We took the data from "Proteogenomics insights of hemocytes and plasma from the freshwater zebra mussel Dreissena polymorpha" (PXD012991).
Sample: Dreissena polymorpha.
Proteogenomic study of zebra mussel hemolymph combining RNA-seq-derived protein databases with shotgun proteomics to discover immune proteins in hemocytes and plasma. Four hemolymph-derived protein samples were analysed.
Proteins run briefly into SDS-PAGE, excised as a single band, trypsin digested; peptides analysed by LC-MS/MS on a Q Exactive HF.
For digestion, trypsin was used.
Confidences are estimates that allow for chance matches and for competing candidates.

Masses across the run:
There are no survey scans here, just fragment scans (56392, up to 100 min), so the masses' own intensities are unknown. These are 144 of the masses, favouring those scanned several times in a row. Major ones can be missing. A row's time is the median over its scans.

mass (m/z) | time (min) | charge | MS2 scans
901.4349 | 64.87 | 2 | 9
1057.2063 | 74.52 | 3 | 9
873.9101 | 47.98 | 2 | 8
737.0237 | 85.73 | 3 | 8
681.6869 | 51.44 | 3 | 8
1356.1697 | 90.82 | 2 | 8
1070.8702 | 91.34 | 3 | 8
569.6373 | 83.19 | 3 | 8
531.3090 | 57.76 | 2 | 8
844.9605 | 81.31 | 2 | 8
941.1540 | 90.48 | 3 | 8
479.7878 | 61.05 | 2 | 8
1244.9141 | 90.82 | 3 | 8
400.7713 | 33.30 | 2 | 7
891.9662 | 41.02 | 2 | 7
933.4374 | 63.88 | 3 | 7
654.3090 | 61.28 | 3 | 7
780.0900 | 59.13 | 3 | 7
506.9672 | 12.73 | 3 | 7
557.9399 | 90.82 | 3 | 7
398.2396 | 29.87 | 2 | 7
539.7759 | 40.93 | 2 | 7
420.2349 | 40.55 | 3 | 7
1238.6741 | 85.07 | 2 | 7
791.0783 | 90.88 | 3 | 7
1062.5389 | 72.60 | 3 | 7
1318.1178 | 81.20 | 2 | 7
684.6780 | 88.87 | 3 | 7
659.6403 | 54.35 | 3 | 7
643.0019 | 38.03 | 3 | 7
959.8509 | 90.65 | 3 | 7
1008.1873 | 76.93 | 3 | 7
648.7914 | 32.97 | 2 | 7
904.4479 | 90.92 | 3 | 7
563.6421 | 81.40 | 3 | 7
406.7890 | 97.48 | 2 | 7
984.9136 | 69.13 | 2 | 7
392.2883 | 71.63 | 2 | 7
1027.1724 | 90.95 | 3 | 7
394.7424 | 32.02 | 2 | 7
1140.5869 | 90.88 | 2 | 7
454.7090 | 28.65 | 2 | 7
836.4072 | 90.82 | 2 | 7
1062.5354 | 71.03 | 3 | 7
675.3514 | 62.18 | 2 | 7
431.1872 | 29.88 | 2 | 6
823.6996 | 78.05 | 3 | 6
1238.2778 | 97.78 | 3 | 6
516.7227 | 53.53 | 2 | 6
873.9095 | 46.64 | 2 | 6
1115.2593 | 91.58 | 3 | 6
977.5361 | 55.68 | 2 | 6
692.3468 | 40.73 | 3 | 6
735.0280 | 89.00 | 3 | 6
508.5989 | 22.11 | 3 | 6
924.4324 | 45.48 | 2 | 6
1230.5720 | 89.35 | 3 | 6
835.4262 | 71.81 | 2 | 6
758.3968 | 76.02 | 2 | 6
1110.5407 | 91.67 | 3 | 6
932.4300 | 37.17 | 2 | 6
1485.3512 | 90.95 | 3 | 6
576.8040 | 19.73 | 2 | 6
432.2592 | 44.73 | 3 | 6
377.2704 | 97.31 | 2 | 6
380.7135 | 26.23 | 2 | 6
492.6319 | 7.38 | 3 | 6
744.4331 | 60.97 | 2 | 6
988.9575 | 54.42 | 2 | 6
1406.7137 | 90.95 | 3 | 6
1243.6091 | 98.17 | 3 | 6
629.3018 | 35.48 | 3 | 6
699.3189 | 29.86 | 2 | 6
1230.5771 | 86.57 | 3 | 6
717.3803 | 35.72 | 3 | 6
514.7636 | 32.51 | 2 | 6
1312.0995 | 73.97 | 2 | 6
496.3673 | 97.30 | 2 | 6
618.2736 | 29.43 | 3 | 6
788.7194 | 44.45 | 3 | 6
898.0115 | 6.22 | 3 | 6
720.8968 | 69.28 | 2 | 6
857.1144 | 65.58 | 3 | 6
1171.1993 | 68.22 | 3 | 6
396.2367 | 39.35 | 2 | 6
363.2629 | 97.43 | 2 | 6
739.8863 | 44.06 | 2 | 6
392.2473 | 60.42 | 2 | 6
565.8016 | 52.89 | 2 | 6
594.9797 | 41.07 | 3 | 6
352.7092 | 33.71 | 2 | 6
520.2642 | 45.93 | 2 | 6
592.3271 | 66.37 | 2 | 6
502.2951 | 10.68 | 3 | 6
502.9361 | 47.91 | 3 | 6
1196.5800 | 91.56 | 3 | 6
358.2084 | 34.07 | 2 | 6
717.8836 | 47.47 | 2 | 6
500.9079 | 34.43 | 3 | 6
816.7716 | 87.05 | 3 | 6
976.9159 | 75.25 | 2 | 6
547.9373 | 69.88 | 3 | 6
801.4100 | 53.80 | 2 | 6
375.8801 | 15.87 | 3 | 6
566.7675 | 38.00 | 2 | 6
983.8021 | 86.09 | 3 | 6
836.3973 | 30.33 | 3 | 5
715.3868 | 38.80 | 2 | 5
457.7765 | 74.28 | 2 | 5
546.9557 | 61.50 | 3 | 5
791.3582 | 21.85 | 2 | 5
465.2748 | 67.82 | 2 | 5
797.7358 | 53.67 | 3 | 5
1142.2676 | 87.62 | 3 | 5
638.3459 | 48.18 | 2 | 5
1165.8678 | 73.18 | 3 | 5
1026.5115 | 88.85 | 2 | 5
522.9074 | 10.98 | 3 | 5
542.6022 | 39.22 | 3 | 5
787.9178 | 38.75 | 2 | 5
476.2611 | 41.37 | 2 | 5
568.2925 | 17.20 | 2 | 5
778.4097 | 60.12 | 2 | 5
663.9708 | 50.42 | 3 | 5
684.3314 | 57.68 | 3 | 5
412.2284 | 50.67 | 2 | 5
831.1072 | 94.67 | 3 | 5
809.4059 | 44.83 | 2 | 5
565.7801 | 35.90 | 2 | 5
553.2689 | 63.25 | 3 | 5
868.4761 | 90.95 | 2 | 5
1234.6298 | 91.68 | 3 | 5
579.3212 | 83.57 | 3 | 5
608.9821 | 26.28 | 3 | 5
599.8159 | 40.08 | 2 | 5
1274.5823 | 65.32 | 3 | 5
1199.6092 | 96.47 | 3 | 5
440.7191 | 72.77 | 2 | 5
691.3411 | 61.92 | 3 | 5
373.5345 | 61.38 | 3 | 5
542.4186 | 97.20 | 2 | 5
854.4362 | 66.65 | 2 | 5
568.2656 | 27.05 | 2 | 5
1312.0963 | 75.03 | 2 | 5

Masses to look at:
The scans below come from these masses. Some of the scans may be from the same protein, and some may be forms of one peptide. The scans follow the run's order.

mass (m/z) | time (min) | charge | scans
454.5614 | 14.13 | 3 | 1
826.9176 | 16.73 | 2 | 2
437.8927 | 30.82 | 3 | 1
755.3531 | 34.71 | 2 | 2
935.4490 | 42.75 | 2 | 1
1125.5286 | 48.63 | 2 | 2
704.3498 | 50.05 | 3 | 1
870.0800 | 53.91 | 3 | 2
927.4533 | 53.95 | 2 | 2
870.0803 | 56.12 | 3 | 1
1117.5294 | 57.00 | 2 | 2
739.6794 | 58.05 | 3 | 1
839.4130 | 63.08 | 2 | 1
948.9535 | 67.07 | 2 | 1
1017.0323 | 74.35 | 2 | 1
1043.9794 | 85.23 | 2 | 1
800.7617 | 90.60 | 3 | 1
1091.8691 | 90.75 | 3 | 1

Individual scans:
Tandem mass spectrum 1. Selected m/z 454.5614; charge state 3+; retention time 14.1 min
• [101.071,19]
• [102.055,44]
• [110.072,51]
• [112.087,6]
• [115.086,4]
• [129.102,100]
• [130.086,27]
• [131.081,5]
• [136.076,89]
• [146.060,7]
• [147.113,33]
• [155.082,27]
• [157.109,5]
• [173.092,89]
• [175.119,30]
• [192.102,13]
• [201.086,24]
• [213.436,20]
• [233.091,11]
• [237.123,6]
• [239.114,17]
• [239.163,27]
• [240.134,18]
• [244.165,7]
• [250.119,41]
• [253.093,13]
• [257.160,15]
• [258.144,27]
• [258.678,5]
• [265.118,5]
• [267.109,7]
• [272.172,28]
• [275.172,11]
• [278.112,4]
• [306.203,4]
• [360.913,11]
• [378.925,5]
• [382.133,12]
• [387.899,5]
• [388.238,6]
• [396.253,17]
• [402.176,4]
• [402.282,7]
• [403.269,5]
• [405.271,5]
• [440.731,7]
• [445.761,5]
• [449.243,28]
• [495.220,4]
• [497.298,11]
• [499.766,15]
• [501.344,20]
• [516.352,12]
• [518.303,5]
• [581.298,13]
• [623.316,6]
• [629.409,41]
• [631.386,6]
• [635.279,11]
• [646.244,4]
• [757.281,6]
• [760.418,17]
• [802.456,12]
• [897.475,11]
Fragment ions: [(147.11, "y1 +K"), (275.17, "y2 +Q"), (403.27, "y3 +K"), (516.35, "y4 +L"), (258.68, "y4++"), (631.39, "y5 +D"), (760.42, "y6 +E"), (897.48, "y7 +H"), (449.24, "y7++"), (499.77, "y8++ +T"), (581.30, "y9++ +Y"), (201.09, "b2 +AE"), (129.10, "y1-H2O"), (130.09, "y1-NH3"), (257.16, "y2-H2O"), (258.14, "y2-NH3"), (440.73, "y7-NH3++"), (173.09, "a2"), (237.12, "internal-YT-CO"), (239.11, "internal-TH"), (265.12, "internal-YT"), (267.11, "internal-HE"), (382.13, "internal-HED"), (402.18, "internal-YTH"), (495.22, "internal-HEDL"), (101.07, "immonium Q"), (102.06, "immonium E"), (110.07, "immonium H"), (136.08, "immonium Y")]
Leading candidate: AEYTHEDLKQK
Confidence: confident, 99%
Alternative assignments: n/a

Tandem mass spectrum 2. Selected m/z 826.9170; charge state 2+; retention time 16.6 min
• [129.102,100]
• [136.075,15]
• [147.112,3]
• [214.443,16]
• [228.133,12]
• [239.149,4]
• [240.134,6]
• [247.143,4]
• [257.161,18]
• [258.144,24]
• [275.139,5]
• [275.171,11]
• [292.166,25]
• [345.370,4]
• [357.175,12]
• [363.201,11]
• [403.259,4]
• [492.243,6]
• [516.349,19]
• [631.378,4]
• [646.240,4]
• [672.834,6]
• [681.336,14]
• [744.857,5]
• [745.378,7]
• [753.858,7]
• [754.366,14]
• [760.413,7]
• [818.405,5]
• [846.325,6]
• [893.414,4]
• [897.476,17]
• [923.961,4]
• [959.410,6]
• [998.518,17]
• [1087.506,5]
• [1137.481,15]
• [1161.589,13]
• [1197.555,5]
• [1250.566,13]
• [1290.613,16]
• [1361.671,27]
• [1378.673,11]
Relative to scan 1, the neutral mass is about 291.16 Da heavier. Recurring here: that scan's y1, y2, y3, y4, y5, y6 and y7. Shifted by that mass: that scan's b2 to 492.24 (b4 here).
Fragment ions: [(147.11, "y1 +K"), (275.17, "y2 +Q"), (403.26, "y3 +K"), (516.35, "y4 +L"), (631.38, "y5 +D"), (760.41, "y6 +E"), (897.48, "y7 +H"), (998.52, "y8 +T"), (1161.59, "y9 +Y"), (1290.61, "y10 +E"), (1361.67, "y11 +A"), (681.34, "y11++"), (745.38, "y12++ +K"), (292.17, "b2 +YK"), (363.20, "b3 +A"), (492.24, "b4 +E"), (893.41, "b7 +YTH"), (1137.48, "b9 +ED"), (1250.57, "b10 +L"), (1378.67, "b11 +K"), (753.86, "b12++ +Q"), (129.10, "y1-H2O"), (257.16, "y2-H2O"), (258.14, "y2-NH3"), (672.83, "y11-NH3++"), (275.14, "b2-NH3"), (744.86, "b12-H2O++"), (818.41, "precursor-NH3++"), (136.08, "immonium Y")]
Leading candidate: YKAEYTHEDLKQK
Confidence: confident, 99%
Alternative assignments: n/a

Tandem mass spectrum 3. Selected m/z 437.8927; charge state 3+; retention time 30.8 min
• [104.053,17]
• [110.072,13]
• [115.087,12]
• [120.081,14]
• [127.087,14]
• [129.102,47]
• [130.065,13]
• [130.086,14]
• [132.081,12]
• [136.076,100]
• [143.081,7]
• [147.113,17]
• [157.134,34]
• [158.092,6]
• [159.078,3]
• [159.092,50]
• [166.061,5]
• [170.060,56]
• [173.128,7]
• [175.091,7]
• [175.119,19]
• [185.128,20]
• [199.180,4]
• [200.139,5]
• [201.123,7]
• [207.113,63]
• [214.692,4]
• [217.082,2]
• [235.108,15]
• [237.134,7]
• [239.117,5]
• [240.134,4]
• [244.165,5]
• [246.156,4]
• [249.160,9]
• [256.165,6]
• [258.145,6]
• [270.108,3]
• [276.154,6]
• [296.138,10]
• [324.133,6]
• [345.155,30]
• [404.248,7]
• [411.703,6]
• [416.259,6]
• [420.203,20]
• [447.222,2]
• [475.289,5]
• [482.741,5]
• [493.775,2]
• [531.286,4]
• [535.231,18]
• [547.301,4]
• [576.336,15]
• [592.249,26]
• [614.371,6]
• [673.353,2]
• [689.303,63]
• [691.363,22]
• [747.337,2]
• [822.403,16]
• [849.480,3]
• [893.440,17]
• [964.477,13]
Fragment ions: [(147.11, "y1 +K"), (276.15, "y2 +E"), (404.25, "y3 +K"), (475.29, "y4 +A"), (576.34, "y5 +T"), (691.36, "y6 +D"), (822.40, "y7 +M"), (411.70, "y7++"), (893.44, "y8 +A"), (447.22, "y8++"), (964.48, "y9 +A"), (482.74, "y9++"), (235.11, "b2 +AY"), (129.10, "y1-H2O"), (130.09, "y1-NH3"), (258.15, "y2-H2O"), (673.35, "y6-H2O"), (207.11, "a2"), (256.17, "internal-IAA"), (104.05, "immonium M"), (136.08, "immonium Y")]
Leading candidate: AYIAAMDTAKEK
Confidence: confident, 99%
Alternative assignments: n/a

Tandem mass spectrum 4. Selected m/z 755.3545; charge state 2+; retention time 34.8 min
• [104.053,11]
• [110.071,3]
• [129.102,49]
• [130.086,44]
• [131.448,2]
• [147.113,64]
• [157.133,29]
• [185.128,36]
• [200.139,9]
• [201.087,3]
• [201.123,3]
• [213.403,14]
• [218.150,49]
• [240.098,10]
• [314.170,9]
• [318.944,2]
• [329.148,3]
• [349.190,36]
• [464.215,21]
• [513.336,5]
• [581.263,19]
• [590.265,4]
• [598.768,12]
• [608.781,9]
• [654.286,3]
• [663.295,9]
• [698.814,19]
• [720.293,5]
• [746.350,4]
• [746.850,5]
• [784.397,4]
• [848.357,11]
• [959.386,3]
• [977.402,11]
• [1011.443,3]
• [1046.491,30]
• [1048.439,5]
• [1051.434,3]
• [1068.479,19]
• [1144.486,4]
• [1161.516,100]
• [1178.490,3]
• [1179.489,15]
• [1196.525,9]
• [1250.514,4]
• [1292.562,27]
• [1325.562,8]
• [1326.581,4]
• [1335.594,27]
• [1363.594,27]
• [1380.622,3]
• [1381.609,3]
Fragment ions: [(147.11, "y1 +K"), (218.15, "y2 +A"), (349.19, "y3 +M"), (464.22, "y4 +D"), (1011.44, "y8"), (1068.48, "y9 +G"), (1196.53, "y10 +Q"), (598.77, "y10++"), (1325.56, "y11 +E"), (663.30, "y11++"), (698.81, "y12++ +A"), (185.13, "b2 +LA"), (314.17, "b3 +E"), (784.40, "b7"), (1046.49, "b9 +FD"), (1161.52, "b10 +D"), (581.26, "b10++"), (1292.56, "b11 +M"), (1363.59, "b12 +A"), (129.10, "y1-H2O"), (130.09, "y1-NH3"), (200.14, "y2-H2O"), (201.12, "y2-NH3"), (590.27, "y10-NH3++"), (654.29, "y11-H2O++"), (1144.49, "b10-NH3"), (157.13, "a2"), (1335.59, "a12"), (746.35, "precursor-H2O++"), (746.85, "precursor-NH3++"), (201.09, "internal-AE"), (329.15, "internal-AEQ"), (104.05, "immonium M")]
Leading candidate: LAEQGERFDDMAK
Confidence: confident, 99%
Alternative assignments: n/a

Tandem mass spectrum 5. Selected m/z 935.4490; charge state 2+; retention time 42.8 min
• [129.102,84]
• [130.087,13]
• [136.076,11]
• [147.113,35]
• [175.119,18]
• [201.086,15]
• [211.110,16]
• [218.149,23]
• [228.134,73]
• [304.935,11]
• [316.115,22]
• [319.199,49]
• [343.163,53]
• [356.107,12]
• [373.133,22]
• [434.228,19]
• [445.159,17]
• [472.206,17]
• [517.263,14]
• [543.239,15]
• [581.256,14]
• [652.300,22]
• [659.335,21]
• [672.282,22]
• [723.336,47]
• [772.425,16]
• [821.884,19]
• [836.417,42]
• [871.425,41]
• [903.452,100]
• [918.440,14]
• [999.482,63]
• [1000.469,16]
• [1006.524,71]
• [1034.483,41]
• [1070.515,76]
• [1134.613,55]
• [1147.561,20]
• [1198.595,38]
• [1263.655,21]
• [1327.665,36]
Fragment ions: [(147.11, "y1 +K"), (218.15, "y2 +A"), (319.20, "y3 +T"), (434.23, "y4 +D"), (581.26, "y5 +M[Oxidation]"), (652.30, "y6 +A"), (723.34, "y7 +A"), (836.42, "y8 +I"), (999.48, "y9 +Y"), (1070.52, "y10 +A"), (1198.60, "y11 +K"), (1327.67, "y12 +E"), (821.88, "y15++ +DEA"), (228.13, "b2 +VQ"), (343.16, "b3 +D"), (472.21, "b4 +E"), (543.24, "b5 +A"), (672.28, "b6 +E"), (871.43, "b8 +KA"), (1034.48, "b9 +Y"), (1147.56, "b10 +I"), (129.10, "y1-H2O"), (130.09, "y1-NH3"), (517.26, "y5-CH4SO"), (659.34, "y7-CH4SO"), (772.43, "y8-CH4SO"), (1006.52, "y10-CH4SO"), (1134.61, "y11-CH4SO"), (1263.66, "y12-CH4SO"), (211.11, "b2-NH3"), (903.45, "precursor-CH4SO++"), (201.09, "internal-EA"), (316.12, "internal-DEA"), (373.13, "internal-QDE"), (445.16, "internal-DEAE"), (136.08, "immonium Y")]
Leading candidate: VQDEAEKAYIAAM[Oxidation]DTAK
Confidence: confident, 99%
Alternative assignments: n/a

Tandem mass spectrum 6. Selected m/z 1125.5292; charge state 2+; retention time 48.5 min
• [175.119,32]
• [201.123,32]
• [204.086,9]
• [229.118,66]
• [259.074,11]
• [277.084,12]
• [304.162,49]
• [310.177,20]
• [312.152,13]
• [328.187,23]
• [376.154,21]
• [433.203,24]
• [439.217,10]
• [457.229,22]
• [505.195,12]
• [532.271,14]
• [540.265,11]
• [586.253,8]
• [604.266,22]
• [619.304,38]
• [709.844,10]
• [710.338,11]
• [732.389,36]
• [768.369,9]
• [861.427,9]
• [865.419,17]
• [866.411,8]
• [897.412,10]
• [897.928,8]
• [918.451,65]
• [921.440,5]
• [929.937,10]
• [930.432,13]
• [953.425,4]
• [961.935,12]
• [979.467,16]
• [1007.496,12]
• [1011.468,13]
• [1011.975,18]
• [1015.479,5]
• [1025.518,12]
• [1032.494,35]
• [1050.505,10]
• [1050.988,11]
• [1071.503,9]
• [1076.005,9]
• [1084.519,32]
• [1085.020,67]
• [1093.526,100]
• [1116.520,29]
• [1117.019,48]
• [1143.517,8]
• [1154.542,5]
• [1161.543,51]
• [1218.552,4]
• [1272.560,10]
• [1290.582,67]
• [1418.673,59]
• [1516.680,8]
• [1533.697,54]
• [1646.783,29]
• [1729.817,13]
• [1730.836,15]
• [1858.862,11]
Fragment ions: [(175.12, "y1 +R"), (304.16, "y2 +E"), (433.20, "y3 +E"), (532.27, "y4 +V"), (619.30, "y5 +S"), (732.39, "y6 +L"), (861.43, "y7 +E"), (918.45, "y8 +G"), (1032.49, "y9 +N"), (1161.54, "y10 +E"), (1290.58, "y11 +E"), (1418.67, "y12 +K"), (709.84, "y12++"), (1533.70, "y13 +D"), (1646.78, "y14 +L"), (897.41, "y15++ +M[Oxidation]"), (961.94, "y16++ +E"), (1011.47, "y17++ +V"), (229.12, "b2 +EV"), (328.19, "b3 +V"), (457.23, "b4 +E"), (604.27, "b5 +M[Oxidation]"), (1218.55, "b10"), (1143.52, "y10-H2O"), (1272.56, "y11-H2O"), (1516.68, "y13-NH3"), (1729.82, "y15-CH4SO"), (865.42, "y15-CH4SO++"), (1858.86, "y16-CH4SO"), (929.94, "y16-CH4SO++"), (953.43, "y16-NH3++"), (979.47, "y17-CH4SO++"), (310.18, "b3-H2O"), (439.22, "b4-H2O"), (540.27, "b5-CH4SO"), (586.25, "b5-H2O"), (1025.52, "b9-CH4SO"), (1071.50, "b9-H2O"), (201.12, "a2"), (1093.53, "precursor-CH4SO++"), (1116.52, "precursor-H2O++"), (1117.02, "precursor-NH3++"), (259.07, "internal-EM[Oxidation]-H2O"), (277.08, "internal-EM[Oxidation]"), (376.15, "internal-VEM[Oxidation]"), (505.20, "internal-EM[Oxidation]LD"), (930.43, "y16-CH4SO++ M+1"), (1011.98, "y17++ M+1")]
Leading candidate: EVVEM[Oxidation]LDKEENGELSVEER
Confidence: confident, 99%
Alternative assignments: n/a

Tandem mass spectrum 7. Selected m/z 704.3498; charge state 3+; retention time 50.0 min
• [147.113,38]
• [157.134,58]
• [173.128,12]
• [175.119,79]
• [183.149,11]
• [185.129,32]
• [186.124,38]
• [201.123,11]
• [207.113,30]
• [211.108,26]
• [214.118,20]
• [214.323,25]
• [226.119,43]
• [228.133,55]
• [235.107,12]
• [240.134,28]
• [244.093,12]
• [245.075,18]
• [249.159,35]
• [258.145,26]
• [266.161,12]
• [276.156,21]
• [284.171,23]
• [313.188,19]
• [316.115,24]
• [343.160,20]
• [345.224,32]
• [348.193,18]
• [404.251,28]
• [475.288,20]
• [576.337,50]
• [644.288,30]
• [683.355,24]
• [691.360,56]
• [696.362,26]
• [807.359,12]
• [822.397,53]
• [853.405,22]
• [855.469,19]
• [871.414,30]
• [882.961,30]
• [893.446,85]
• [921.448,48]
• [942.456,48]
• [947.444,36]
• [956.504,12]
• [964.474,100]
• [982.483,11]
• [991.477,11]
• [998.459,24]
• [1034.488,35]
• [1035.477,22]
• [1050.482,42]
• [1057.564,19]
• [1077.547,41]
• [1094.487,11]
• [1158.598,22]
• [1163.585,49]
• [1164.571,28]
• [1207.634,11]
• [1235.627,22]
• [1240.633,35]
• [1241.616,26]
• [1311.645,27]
Against scan 3, this peptide measures about 799.37 Da heavier. Shared peaks include that scan's y2, y3, y4, y5, y6, y7, y8 and y9. Shifted by that mass: that scan's b2 to 1034.49 (b9 here).
Fragment ions: [(147.11, "y1 +K"), (276.16, "y2 +E"), (404.25, "y3 +K"), (475.29, "y4 +A"), (576.34, "y5 +T"), (691.36, "y6 +D"), (822.40, "y7 +M"), (893.45, "y8 +A"), (964.47, "y9 +A"), (1077.55, "y10 +I"), (1240.63, "y11 +Y"), (1311.65, "y12 +A"), (942.46, "y17++"), (228.13, "b2 +VQ"), (343.16, "b3 +D"), (871.41, "b8"), (1034.49, "b9 +Y"), (258.15, "y2-H2O"), (947.44, "y9-NH3"), (211.11, "b2-NH3"), (853.41, "b8-H2O"), (157.13, "internal-IA-CO"), (185.13, "internal-IA"), (207.11, "internal-AY-CO"), (235.11, "internal-AY"), (244.09, "internal-QD"), (245.08, "internal-DE"), (316.12, "internal-DEA"), (348.19, "internal-AYI")]
Leading candidate: VQDEAEKAYIAAMDTAKEK
Confidence: confident, 99%
Alternative assignments: n/a

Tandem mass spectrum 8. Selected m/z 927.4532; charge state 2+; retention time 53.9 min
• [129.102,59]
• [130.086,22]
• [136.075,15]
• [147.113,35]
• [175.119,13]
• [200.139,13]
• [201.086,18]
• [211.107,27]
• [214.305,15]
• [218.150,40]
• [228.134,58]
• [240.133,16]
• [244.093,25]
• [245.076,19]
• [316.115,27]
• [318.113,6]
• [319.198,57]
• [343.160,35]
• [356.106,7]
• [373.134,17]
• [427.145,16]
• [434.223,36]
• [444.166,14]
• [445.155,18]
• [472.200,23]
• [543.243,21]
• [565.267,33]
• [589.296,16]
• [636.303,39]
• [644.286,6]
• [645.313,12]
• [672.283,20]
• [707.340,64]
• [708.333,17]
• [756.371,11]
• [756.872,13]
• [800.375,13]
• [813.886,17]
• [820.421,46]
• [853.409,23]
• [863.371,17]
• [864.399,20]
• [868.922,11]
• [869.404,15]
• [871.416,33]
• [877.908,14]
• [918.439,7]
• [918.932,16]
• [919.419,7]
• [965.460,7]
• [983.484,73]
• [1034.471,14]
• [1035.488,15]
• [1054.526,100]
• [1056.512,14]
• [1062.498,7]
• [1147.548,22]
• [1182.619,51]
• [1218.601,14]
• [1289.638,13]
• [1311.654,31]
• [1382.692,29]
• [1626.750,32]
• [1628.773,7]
Relative to scan 5, the neutral mass is about 15.99 Da lighter. Recurring here: scan 5's b6, b8, b9, b10, y1, y2, y3 and y4. Moved by the same mass: scan 5's y5 to 565.27, y6 to 636.30, y7 to 707.34, y8 to 820.42, y9 to 983.48.
Fragment ions: [(147.11, "y1 +K"), (218.15, "y2 +A"), (319.20, "y3 +T"), (434.22, "y4 +D"), (565.27, "y5 +M"), (636.30, "y6 +A"), (707.34, "y7 +A"), (820.42, "y8 +I"), (983.48, "y9 +Y"), (1054.53, "y10 +A"), (1182.62, "y11 +K"), (1311.65, "y12 +E"), (1382.69, "y13 +A"), (756.37, "y14++ +E"), (1626.75, "y15 +D"), (813.89, "y15++"), (877.91, "y16++ +Q"), (228.13, "b2 +VQ"), (343.16, "b3 +D"), (472.20, "b4 +E"), (543.24, "b5 +A"), (672.28, "b6 +E"), (800.38, "b7 +K"), (871.42, "b8 +A"), (1034.47, "b9 +Y"), (1147.55, "b10 +I"), (1218.60, "b11 +A"), (1289.64, "b12 +A"), (645.31, "b12++"), (129.10, "y1-H2O"), (130.09, "y1-NH3"), (965.46, "y9-H2O"), (868.92, "y16-H2O++"), (869.40, "y16-NH3++"), (211.11, "b2-NH3"), (853.41, "b8-H2O"), (200.14, "a2"), (644.29, "a6"), (918.44, "precursor-H2O++"), (918.93, "precursor-NH3++"), (201.09, "internal-EA"), (244.09, "internal-QD"), (245.08, "internal-DE"), (316.12, "internal-DEA"), (318.11, "internal-AMD"), (373.13, "internal-QDE"), (445.16, "internal-DEAE"), (136.08, "immonium Y"), (756.87, "y14++ M+1")]
Leading candidate: VQDEAEKAYIAAMDTAK
Confidence: confident, 99%
Alternative assignments: n/a

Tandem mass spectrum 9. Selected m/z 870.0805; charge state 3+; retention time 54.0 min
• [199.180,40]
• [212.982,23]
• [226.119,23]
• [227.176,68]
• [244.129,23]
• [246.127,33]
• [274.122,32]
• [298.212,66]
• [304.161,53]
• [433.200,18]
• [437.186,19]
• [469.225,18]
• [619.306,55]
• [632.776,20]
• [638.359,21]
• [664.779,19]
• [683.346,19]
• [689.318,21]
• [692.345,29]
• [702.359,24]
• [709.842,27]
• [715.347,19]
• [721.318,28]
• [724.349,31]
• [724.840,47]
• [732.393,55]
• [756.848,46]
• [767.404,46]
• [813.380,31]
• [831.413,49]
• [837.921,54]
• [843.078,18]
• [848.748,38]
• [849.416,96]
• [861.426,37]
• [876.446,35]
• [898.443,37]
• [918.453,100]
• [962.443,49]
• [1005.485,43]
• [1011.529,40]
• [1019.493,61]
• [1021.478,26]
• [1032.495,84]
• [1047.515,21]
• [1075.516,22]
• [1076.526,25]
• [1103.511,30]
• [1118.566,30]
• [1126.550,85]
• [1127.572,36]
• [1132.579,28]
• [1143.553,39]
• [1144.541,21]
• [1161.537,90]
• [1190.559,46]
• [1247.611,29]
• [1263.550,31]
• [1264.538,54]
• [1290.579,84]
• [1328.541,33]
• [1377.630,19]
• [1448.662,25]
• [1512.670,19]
Compared with scan 6, the neutral mass is about 358.18 Da heavier. Recurring here: scan 6's y5, y6, y7, y8, y9, y10, y11 and y12++. Shifted by that mass: scan 6's b5 to 962.44 (b8 here).
Fragment ions: [(304.16, "y2 +ER"), (433.20, "y3 +E"), (619.31, "y5 +SV"), (732.39, "y6 +L"), (861.43, "y7 +E"), (918.45, "y8 +G"), (1032.50, "y9 +N"), (1161.54, "y10 +E"), (1290.58, "y11 +E"), (709.84, "y12++ +K"), (702.36, "b6"), (962.44, "b8 +EM"), (1075.52, "b9 +L"), (1190.56, "b10 +D"), (724.35, "b12++ +KE"), (638.36, "b6-CH4SO"), (767.40, "b7-CH4SO"), (898.44, "b8-CH4SO"), (1011.53, "b9-CH4SO"), (1126.55, "b10-CH4SO"), (715.35, "b12-H2O++"), (848.75, "precursor-CH4SO+++"), (1076.53, "b9 M+1")]
Leading candidate: AM[Oxidation]REVVEMLDKEENGELSVEER
Confidence: confident, 99%
Alternative assignments: n/a

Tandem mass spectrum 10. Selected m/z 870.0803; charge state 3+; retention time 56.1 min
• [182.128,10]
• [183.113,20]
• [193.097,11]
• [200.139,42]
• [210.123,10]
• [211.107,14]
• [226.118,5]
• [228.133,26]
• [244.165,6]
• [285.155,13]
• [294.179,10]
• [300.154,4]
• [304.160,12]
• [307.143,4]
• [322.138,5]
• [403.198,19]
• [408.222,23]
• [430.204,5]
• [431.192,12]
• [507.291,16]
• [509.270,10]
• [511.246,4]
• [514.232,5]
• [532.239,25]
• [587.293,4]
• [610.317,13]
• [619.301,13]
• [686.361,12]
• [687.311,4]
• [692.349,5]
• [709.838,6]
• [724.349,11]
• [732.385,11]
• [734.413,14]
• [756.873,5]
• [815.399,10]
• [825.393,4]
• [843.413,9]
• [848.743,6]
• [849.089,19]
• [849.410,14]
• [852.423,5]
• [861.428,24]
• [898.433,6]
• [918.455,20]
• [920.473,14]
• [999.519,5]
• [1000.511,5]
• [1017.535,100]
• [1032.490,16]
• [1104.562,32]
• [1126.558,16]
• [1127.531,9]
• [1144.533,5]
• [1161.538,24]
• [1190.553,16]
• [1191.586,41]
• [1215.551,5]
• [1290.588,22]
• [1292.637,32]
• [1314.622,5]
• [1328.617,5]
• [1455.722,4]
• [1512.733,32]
Same precursor as scan 9, but 2 min later. A modification may sit on another residue here, which would move the fragments between the two sites. Recurring here: that scan's y5, y6, y7, y8, y9, y10, y11 and y12++.
Fragment ions: [(304.16, "y2 +ER"), (619.30, "y5 +SVE"), (732.39, "y6 +L"), (861.43, "y7 +E"), (918.46, "y8 +G"), (1032.49, "y9 +N"), (1161.54, "y10 +E"), (1290.59, "y11 +E"), (709.84, "y12++ +K"), (587.29, "b5"), (686.36, "b6 +V"), (815.40, "b7 +E"), (1190.55, "b10 +M[Oxidation]LD"), (724.35, "b12++ +KE"), (843.41, "y7-H2O"), (1126.56, "b10-CH4SO"), (848.74, "precursor-CH4SO+++"), (300.15, "internal-GEL")]
Leading candidate: AMREVVEM[Oxidation]LDKEENGELSVEER
Confidence: confident, 99%
Alternative assignments: n/a
Likely co-fragmented peptide: QVGYTSSPGEGGIVNFK/2 at m/z 870.44, with b2 228.13, b3 285.16, y2 294.18, y3 408.22, y4 507.29, y7 734.41, y9 920.47, y10 1017.54, y11 1104.56, y13 1292.64, y15 1512.73

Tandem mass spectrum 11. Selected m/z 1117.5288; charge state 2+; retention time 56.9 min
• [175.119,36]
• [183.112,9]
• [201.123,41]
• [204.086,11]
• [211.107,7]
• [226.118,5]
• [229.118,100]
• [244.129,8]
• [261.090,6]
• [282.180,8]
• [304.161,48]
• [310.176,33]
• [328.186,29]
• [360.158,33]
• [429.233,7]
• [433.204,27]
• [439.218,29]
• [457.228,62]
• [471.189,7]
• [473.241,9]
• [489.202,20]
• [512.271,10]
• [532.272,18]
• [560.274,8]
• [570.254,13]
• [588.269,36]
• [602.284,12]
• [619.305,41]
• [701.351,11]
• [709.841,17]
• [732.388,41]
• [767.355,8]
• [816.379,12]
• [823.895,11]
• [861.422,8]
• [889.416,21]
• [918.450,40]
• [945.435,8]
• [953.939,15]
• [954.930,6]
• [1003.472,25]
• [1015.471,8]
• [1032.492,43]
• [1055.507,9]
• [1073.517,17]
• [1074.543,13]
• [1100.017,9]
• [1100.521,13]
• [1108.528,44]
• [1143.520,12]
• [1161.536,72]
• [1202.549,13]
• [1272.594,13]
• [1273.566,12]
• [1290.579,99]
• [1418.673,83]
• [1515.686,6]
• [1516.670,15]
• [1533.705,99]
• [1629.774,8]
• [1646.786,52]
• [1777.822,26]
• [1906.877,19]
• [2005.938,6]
Relative to scan 6, the neutral mass is about 16.00 Da lighter. Recurring here: that scan's y8, y9, y10, y11, y12, y12++, y13 and y14. Shifted by that mass, divided by the ion's charge: that scan's b5 to 588.27, b10 to 1202.55, y15++ to 889.42, y16++ to 953.94, y17++ to 1003.47.
Fragment ions: [(175.12, "y1 +R"), (304.16, "y2 +E"), (433.20, "y3 +E"), (532.27, "y4 +V"), (619.31, "y5 +S"), (732.39, "y6 +L"), (861.42, "y7 +E"), (918.45, "y8 +G"), (1032.49, "y9 +N"), (1161.54, "y10 +E"), (1290.58, "y11 +E"), (1418.67, "y12 +K"), (709.84, "y12++"), (1533.71, "y13 +D"), (767.36, "y13++"), (1646.79, "y14 +L"), (823.90, "y14++"), (1777.82, "y15 +M"), (889.42, "y15++"), (1906.88, "y16 +E"), (953.94, "y16++"), (2005.94, "y17 +V"), (1003.47, "y17++"), (229.12, "b2 +EV"), (328.19, "b3 +V"), (457.23, "b4 +E"), (588.27, "b5 +M"), (701.35, "b6 +L"), (816.38, "b7 +D"), (1073.52, "b9 +KE"), (1202.55, "b10 +E"), (1015.47, "y9-NH3"), (1143.52, "y10-H2O"), (1515.69, "y13-H2O"), (1516.67, "y13-NH3"), (211.11, "b2-H2O"), (310.18, "b3-H2O"), (439.22, "b4-H2O"), (570.25, "b5-H2O"), (1055.51, "b9-H2O"), (201.12, "a2"), (429.23, "a4"), (560.27, "a5"), (1108.53, "precursor-H2O++"), (244.13, "internal-DK"), (261.09, "internal-EM"), (360.16, "internal-VEM"), (473.24, "internal-VEML"), (489.20, "internal-EMLD")]
Leading candidate: EVVEMLDKEENGELSVEER
Confidence: confident, 99%
Alternative assignments: n/a

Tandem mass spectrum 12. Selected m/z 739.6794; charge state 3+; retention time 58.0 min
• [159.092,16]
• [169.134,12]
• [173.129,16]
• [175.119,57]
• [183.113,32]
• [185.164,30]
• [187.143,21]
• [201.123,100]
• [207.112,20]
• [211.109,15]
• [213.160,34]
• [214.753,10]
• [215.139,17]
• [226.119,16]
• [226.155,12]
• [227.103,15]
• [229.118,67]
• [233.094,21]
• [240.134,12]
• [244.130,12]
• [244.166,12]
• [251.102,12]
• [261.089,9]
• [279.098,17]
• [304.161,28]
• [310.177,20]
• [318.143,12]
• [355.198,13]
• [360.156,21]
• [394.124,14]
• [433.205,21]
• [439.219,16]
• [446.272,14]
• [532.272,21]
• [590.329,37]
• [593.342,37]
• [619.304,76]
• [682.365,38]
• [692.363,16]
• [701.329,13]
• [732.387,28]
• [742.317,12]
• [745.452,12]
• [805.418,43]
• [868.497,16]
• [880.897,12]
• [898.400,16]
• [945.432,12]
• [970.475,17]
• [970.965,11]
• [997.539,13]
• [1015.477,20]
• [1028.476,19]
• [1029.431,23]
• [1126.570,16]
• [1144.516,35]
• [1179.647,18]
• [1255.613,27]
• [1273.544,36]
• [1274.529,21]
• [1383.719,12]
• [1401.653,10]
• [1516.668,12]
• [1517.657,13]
Against scan 11, this peptide measures about 17.03 Da lighter. The peaks in common include scan 11's b2, y1, y2, y3, y4, y5 and y6. Moved by the same mass, divided by the ion's charge: scan 11's y9 to 1015.48, y10 to 1144.52, y11 to 1273.54, y12 to 1401.65, y12++ to 701.33.
Fragment ions: [(175.12, "y1 +R"), (304.16, "y2 +E"), (433.21, "y3 +E"), (532.27, "y4 +V"), (619.30, "y5 +S"), (732.39, "y6 +L"), (1015.48, "y9 +N[Ammonia-loss]GE"), (1144.52, "y10 +E"), (1273.54, "y11 +E"), (1401.65, "y12 +K"), (701.33, "y12++"), (1516.67, "y13 +D"), (880.90, "y15++ +ML"), (945.43, "y16++ +E"), (229.12, "b2 +EV"), (211.11, "b2-H2O"), (310.18, "b3-H2O"), (439.22, "b4-H2O"), (201.12, "a2"), (233.09, "internal-EM-CO"), (244.13, "internal-DK"), (261.09, "internal-EM"), (360.16, "internal-VEM")]
Leading candidate: EVVEMLDKEEN[Ammonia-loss]GELSVEER
Confidence: likely, 70%
Alternative assignments: none of these [unlikely, 30%]

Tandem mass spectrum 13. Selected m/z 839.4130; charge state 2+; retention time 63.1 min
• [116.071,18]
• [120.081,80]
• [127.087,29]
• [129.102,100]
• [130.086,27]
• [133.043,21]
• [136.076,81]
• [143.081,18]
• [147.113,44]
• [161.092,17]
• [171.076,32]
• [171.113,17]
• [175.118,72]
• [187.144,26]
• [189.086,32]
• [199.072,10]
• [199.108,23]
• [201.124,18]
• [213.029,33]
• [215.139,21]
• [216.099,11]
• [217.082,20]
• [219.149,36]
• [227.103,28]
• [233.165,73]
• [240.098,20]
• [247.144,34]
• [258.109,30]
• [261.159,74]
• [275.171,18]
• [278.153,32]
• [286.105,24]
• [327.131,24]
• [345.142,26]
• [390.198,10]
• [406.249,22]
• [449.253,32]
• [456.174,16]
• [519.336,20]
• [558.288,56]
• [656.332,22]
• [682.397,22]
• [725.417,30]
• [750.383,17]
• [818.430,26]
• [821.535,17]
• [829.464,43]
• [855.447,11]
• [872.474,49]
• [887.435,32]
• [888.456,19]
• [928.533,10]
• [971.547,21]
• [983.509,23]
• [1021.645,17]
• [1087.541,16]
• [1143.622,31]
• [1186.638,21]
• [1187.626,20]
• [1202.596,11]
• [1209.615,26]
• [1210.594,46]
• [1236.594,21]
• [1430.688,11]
Fragment ions: nothing assigned
Leading candidate: unassigned

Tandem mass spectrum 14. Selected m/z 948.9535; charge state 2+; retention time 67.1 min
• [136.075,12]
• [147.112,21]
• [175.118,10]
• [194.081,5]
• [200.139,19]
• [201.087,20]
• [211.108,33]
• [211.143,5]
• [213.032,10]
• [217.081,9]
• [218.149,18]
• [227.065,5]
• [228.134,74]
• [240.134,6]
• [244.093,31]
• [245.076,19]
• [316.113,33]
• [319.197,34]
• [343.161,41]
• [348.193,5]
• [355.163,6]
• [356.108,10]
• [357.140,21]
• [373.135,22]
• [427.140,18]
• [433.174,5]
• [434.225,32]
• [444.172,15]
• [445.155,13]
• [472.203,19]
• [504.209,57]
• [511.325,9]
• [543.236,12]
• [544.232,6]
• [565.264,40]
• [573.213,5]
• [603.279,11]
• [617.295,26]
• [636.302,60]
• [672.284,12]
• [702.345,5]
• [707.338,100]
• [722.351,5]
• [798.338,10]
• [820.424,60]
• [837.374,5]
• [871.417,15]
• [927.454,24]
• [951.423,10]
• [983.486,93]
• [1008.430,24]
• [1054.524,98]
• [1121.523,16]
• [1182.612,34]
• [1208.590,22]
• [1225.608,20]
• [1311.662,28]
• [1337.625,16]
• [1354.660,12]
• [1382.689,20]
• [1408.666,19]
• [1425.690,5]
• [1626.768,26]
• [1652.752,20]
Relative to scan 8, this peptide measures about 43.00 Da heavier. Shared peaks include that scan's y3, y4, y5, y6, y7, y8, y9 and y10. Moved by the same mass: scan 8's y12 to 1354.66, y13 to 1425.69.
Fragment ions: [(147.11, "y1 +K"), (218.15, "y2 +A"), (319.20, "y3 +T"), (434.23, "y4 +D"), (565.26, "y5 +M"), (636.30, "y6 +A"), (707.34, "y7 +A"), (820.42, "y8 +I"), (983.49, "y9 +Y"), (1054.52, "y10 +A"), (1354.66, "y12 +EK[Carbamyl]"), (1425.69, "y13 +A"), (228.13, "b2 +VQ"), (343.16, "b3 +D"), (472.20, "b4 +E"), (543.24, "b5 +A"), (672.28, "b6 +E"), (1208.59, "y11-NH3"), (1337.63, "y12-NH3"), (1408.67, "y13-NH3"), (1652.75, "y15-NH3"), (211.11, "b2-NH3"), (200.14, "a2"), (201.09, "internal-EA"), (217.08, "internal-DT"), (227.07, "internal-DE-H2O"), (244.09, "internal-QD"), (245.08, "internal-DE"), (316.11, "internal-DEA"), (348.19, "internal-AYI"), (373.14, "internal-QDE"), (444.17, "internal-QDEA"), (445.16, "internal-DEAE"), (136.08, "immonium Y")]
Leading candidate: VQDEAEK[Carbamyl]AYIAAMDTAK
Confidence: probable, 90%
Alternative assignments: n/a

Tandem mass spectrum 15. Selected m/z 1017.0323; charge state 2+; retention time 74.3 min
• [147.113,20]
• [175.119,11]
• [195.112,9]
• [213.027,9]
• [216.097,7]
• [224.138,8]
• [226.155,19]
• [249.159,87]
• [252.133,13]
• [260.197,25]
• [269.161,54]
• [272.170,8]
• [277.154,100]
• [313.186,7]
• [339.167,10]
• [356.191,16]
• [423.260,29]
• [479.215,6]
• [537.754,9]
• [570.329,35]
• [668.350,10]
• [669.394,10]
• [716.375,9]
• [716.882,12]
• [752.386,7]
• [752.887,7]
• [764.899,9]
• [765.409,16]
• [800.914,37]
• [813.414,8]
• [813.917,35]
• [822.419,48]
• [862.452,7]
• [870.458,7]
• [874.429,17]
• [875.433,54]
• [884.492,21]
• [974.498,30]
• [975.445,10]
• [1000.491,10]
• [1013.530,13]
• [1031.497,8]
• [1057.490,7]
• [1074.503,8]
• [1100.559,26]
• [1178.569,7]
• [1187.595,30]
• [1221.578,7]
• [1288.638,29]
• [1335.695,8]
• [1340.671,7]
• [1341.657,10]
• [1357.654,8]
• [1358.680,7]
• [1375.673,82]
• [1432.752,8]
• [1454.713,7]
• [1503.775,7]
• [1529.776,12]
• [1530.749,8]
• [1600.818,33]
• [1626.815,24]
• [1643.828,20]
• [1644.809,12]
Fragment ions: nothing assigned
Leading candidate: unknown

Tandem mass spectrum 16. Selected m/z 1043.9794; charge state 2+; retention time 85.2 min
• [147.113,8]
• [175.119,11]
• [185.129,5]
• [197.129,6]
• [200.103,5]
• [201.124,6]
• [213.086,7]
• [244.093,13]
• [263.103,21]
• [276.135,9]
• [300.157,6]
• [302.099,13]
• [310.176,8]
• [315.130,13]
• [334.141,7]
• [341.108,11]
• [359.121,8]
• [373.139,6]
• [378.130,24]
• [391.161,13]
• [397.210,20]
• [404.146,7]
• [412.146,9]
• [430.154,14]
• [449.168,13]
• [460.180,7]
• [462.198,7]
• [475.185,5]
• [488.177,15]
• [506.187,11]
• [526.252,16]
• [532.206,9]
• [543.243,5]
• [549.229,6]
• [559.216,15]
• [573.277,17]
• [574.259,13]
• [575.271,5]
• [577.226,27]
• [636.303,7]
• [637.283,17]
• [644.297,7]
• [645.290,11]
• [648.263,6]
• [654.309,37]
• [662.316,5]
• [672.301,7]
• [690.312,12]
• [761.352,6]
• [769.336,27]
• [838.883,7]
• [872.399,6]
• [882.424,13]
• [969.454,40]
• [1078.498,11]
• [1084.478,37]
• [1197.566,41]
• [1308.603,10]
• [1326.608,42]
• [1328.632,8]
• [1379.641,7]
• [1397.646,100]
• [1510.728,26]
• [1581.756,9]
Fragment ions: [(147.11, "y1 +K"), (310.18, "y2 +Y"), (397.21, "y3 +S"), (526.25, "y4 +E"), (654.31, "y5 +Q"), (769.34, "y6 +D"), (882.42, "y7 +L"), (969.45, "y8 +S"), (1084.48, "y9 +D"), (1197.57, "y10 +L"), (1326.61, "y11 +E"), (1397.65, "y12 +A"), (1510.73, "y13 +I"), (1581.76, "y14 +A"), (276.14, "b3 +GAF"), (391.16, "b4 +D"), (506.19, "b5 +D"), (577.23, "b6 +A"), (690.31, "b7 +I"), (761.35, "b8 +A"), (636.30, "y5-H2O"), (637.28, "y5-NH3"), (1308.60, "y11-H2O"), (1379.64, "y12-H2O"), (488.18, "b5-H2O"), (559.22, "b6-H2O"), (672.30, "b7-H2O"), (549.23, "a6"), (662.32, "a7"), (185.13, "internal-AI"), (201.12, "internal-SL"), (244.09, "internal-DQ"), (263.10, "internal-FD"), (300.16, "internal-DAI"), (302.10, "internal-DDA"), (334.14, "internal-AFD"), (373.14, "internal-DQE"), (378.13, "internal-FDD"), (449.17, "internal-AFDD")]
Leading candidate: GAFDDAIAELDSLDQESYK
Confidence: confident, 99%
Alternative assignments: n/a

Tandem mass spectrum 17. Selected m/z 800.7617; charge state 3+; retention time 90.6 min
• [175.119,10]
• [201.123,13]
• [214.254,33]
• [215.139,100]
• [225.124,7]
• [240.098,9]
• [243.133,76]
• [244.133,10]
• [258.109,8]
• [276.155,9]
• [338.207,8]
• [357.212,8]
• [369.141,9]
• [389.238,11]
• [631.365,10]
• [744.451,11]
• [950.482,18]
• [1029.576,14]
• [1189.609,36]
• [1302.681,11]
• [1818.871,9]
Fragment ions: [(276.16, "y2 +EK"), (389.24, "y3 +L"), (631.37, "y5 +EL"), (744.45, "y6 +L"), (1029.58, "y9 +GEV"), (1189.61, "y10 +C[Carbamidomethyl]"), (1302.68, "y11 +I"), (243.13, "b2 +EI"), (225.12, "b2-H2O"), (338.21, "b3-H2O"), (215.14, "a2"), (240.10, "internal-EQ-H2O"), (258.11, "internal-EQ"), (357.21, "internal-LDK"), (244.13, "b2 M+1")]
Leading candidate: EIIEQELDKIC[Carbamidomethyl]GEVLELLEK
Confidence: probable, 90%
Alternative assignments: n/a

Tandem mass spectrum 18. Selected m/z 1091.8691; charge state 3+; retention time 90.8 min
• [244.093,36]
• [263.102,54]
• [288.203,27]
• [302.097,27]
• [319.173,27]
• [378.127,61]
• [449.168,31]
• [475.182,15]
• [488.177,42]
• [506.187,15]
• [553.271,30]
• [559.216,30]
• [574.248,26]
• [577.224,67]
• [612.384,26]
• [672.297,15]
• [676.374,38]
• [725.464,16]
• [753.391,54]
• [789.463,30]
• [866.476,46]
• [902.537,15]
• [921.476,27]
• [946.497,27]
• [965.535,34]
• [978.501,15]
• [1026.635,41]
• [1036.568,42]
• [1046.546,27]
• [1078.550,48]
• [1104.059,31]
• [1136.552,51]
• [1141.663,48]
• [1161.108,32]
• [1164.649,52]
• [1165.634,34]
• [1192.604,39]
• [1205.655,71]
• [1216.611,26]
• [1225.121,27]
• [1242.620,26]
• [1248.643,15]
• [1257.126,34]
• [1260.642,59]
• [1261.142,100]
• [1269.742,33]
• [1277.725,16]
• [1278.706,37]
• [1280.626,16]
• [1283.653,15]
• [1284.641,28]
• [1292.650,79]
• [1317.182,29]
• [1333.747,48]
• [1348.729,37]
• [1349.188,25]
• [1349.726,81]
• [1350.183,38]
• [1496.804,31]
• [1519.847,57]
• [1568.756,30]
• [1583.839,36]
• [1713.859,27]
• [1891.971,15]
Compared with scan 16, the neutral mass is about 1186.64 Da heavier. Recurring here: that scan's b5 and b6. Moved by the same mass: that scan's y1 to 1333.75 (y11 here), y2 to 1496.80 (y12 here), y3 to 1583.84 (y13 here).
Fragment ions: [(288.20, "y2 +LR"), (676.37, "y5 +M[Oxidation]QL"), (789.46, "y6 +I"), (902.54, "y7 +L"), (1205.66, "y10 +DST"), (1333.75, "y11 +K"), (1496.80, "y12 +Y"), (1583.84, "y13 +S"), (978.50, "y16++ +DQE"), (1078.55, "y18++ +SL"), (1192.60, "y20++ +LD"), (1257.13, "y21++ +E"), (1292.65, "y22++ +A"), (1349.19, "y23++ +I"), (506.19, "b5"), (577.22, "b6 +A"), (612.38, "y5-CH4SO"), (725.46, "y6-CH4SO"), (1026.64, "y9-CH4SO"), (1141.66, "y10-CH4SO"), (1519.85, "y13-CH4SO"), (1891.97, "y16-CH4SO"), (1046.55, "y18-CH4SO++"), (1225.12, "y21-CH4SO++"), (1260.64, "y22-CH4SO++"), (1283.65, "y22-H2O++"), (1317.18, "y23-CH4SO++"), (488.18, "b5-H2O"), (559.22, "b6-H2O"), (672.30, "b7-H2O"), (302.10, "internal-DDA"), (378.13, "internal-FDD"), (449.17, "internal-AFDD"), (1261.14, "y22-CH4SO++ M+1")]
Leading candidate: GAFDDAIAELDSLDQESYKDSTLIM[Oxidation]QLLR
Confidence: confident, 99%
Alternative assignments: n/a

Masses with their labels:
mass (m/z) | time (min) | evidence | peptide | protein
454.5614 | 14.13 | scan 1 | AEYTHEDLKQK | 14-3-3 domain-containing protein (A0A9D4IB75)
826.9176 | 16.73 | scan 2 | YKAEYTHEDLKQK | 14-3-3 domain-containing protein (A0A9D4IB75)
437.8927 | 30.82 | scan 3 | AYIAAMDTAKEK | 14-3-3 domain-containing protein (A0A9D4IB75)
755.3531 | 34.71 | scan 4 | LAEQGERFDDMAK | 14-3-3 domain-containing protein (A0A9D4IB75)
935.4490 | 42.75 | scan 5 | VQDEAEKAYIAAM[Oxidation]DTAK | 14-3-3 domain-containing protein (A0A9D4IB75)
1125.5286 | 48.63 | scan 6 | EVVEM[Oxidation]LDKEENGELSVEER | 14-3-3 domain-containing protein (A0A9D4IB75)
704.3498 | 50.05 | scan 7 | VQDEAEKAYIAAMDTAKEK | 14-3-3 domain-containing protein (A0A9D4IB75)
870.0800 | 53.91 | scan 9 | AM[Oxidation]REVVEMLDKEENGELSVEER | 14-3-3 domain-containing protein (A0A9D4IB75)
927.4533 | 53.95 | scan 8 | VQDEAEKAYIAAMDTAK | 14-3-3 domain-containing protein (A0A9D4IB75)
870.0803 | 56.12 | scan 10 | AMREVVEM[Oxidation]LDKEENGELSVEER | 14-3-3 domain-containing protein (A0A9D4IB75)
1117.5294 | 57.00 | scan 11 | EVVEMLDKEENGELSVEER | 14-3-3 domain-containing protein (A0A9D4IB75)
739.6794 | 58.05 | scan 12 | EVVEMLDKEEN[Ammonia-loss]GELSVEER (uncertain) | 14-3-3 domain-containing protein (A0A9D4IB75), if the peptide is right
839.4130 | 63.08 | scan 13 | unknown | -
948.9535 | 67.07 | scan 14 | VQDEAEK[Carbamyl]AYIAAMDTAK | 14-3-3 domain-containing protein (A0A9D4IB75)
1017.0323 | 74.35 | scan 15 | unknown | -
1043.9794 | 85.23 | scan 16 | GAFDDAIAELDSLDQESYK | 14-3-3 domain-containing protein (A0A9D4IB75)
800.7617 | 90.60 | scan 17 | EIIEQELDKIC[Carbamidomethyl]GEVLELLEK | 14-3-3 domain-containing protein (A0A9D4IB75)
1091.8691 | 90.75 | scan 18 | GAFDDAIAELDSLDQESYKDSTLIM[Oxidation]QLLR | 14-3-3 domain-containing protein (A0A9D4IB75)

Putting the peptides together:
- Scans 1, 2, 3, 4, 5, 6, 7, 8, 9, 10, 11, 14, 16, 17 and 18: 11 peptides of 14-3-3 domain-containing protein (DPMN_189858, A0A9D4IB75). These scans cover residues 13-47, 91-110, 135-166 and 201-229 of its 248 residues. Scan 12 may belong here too.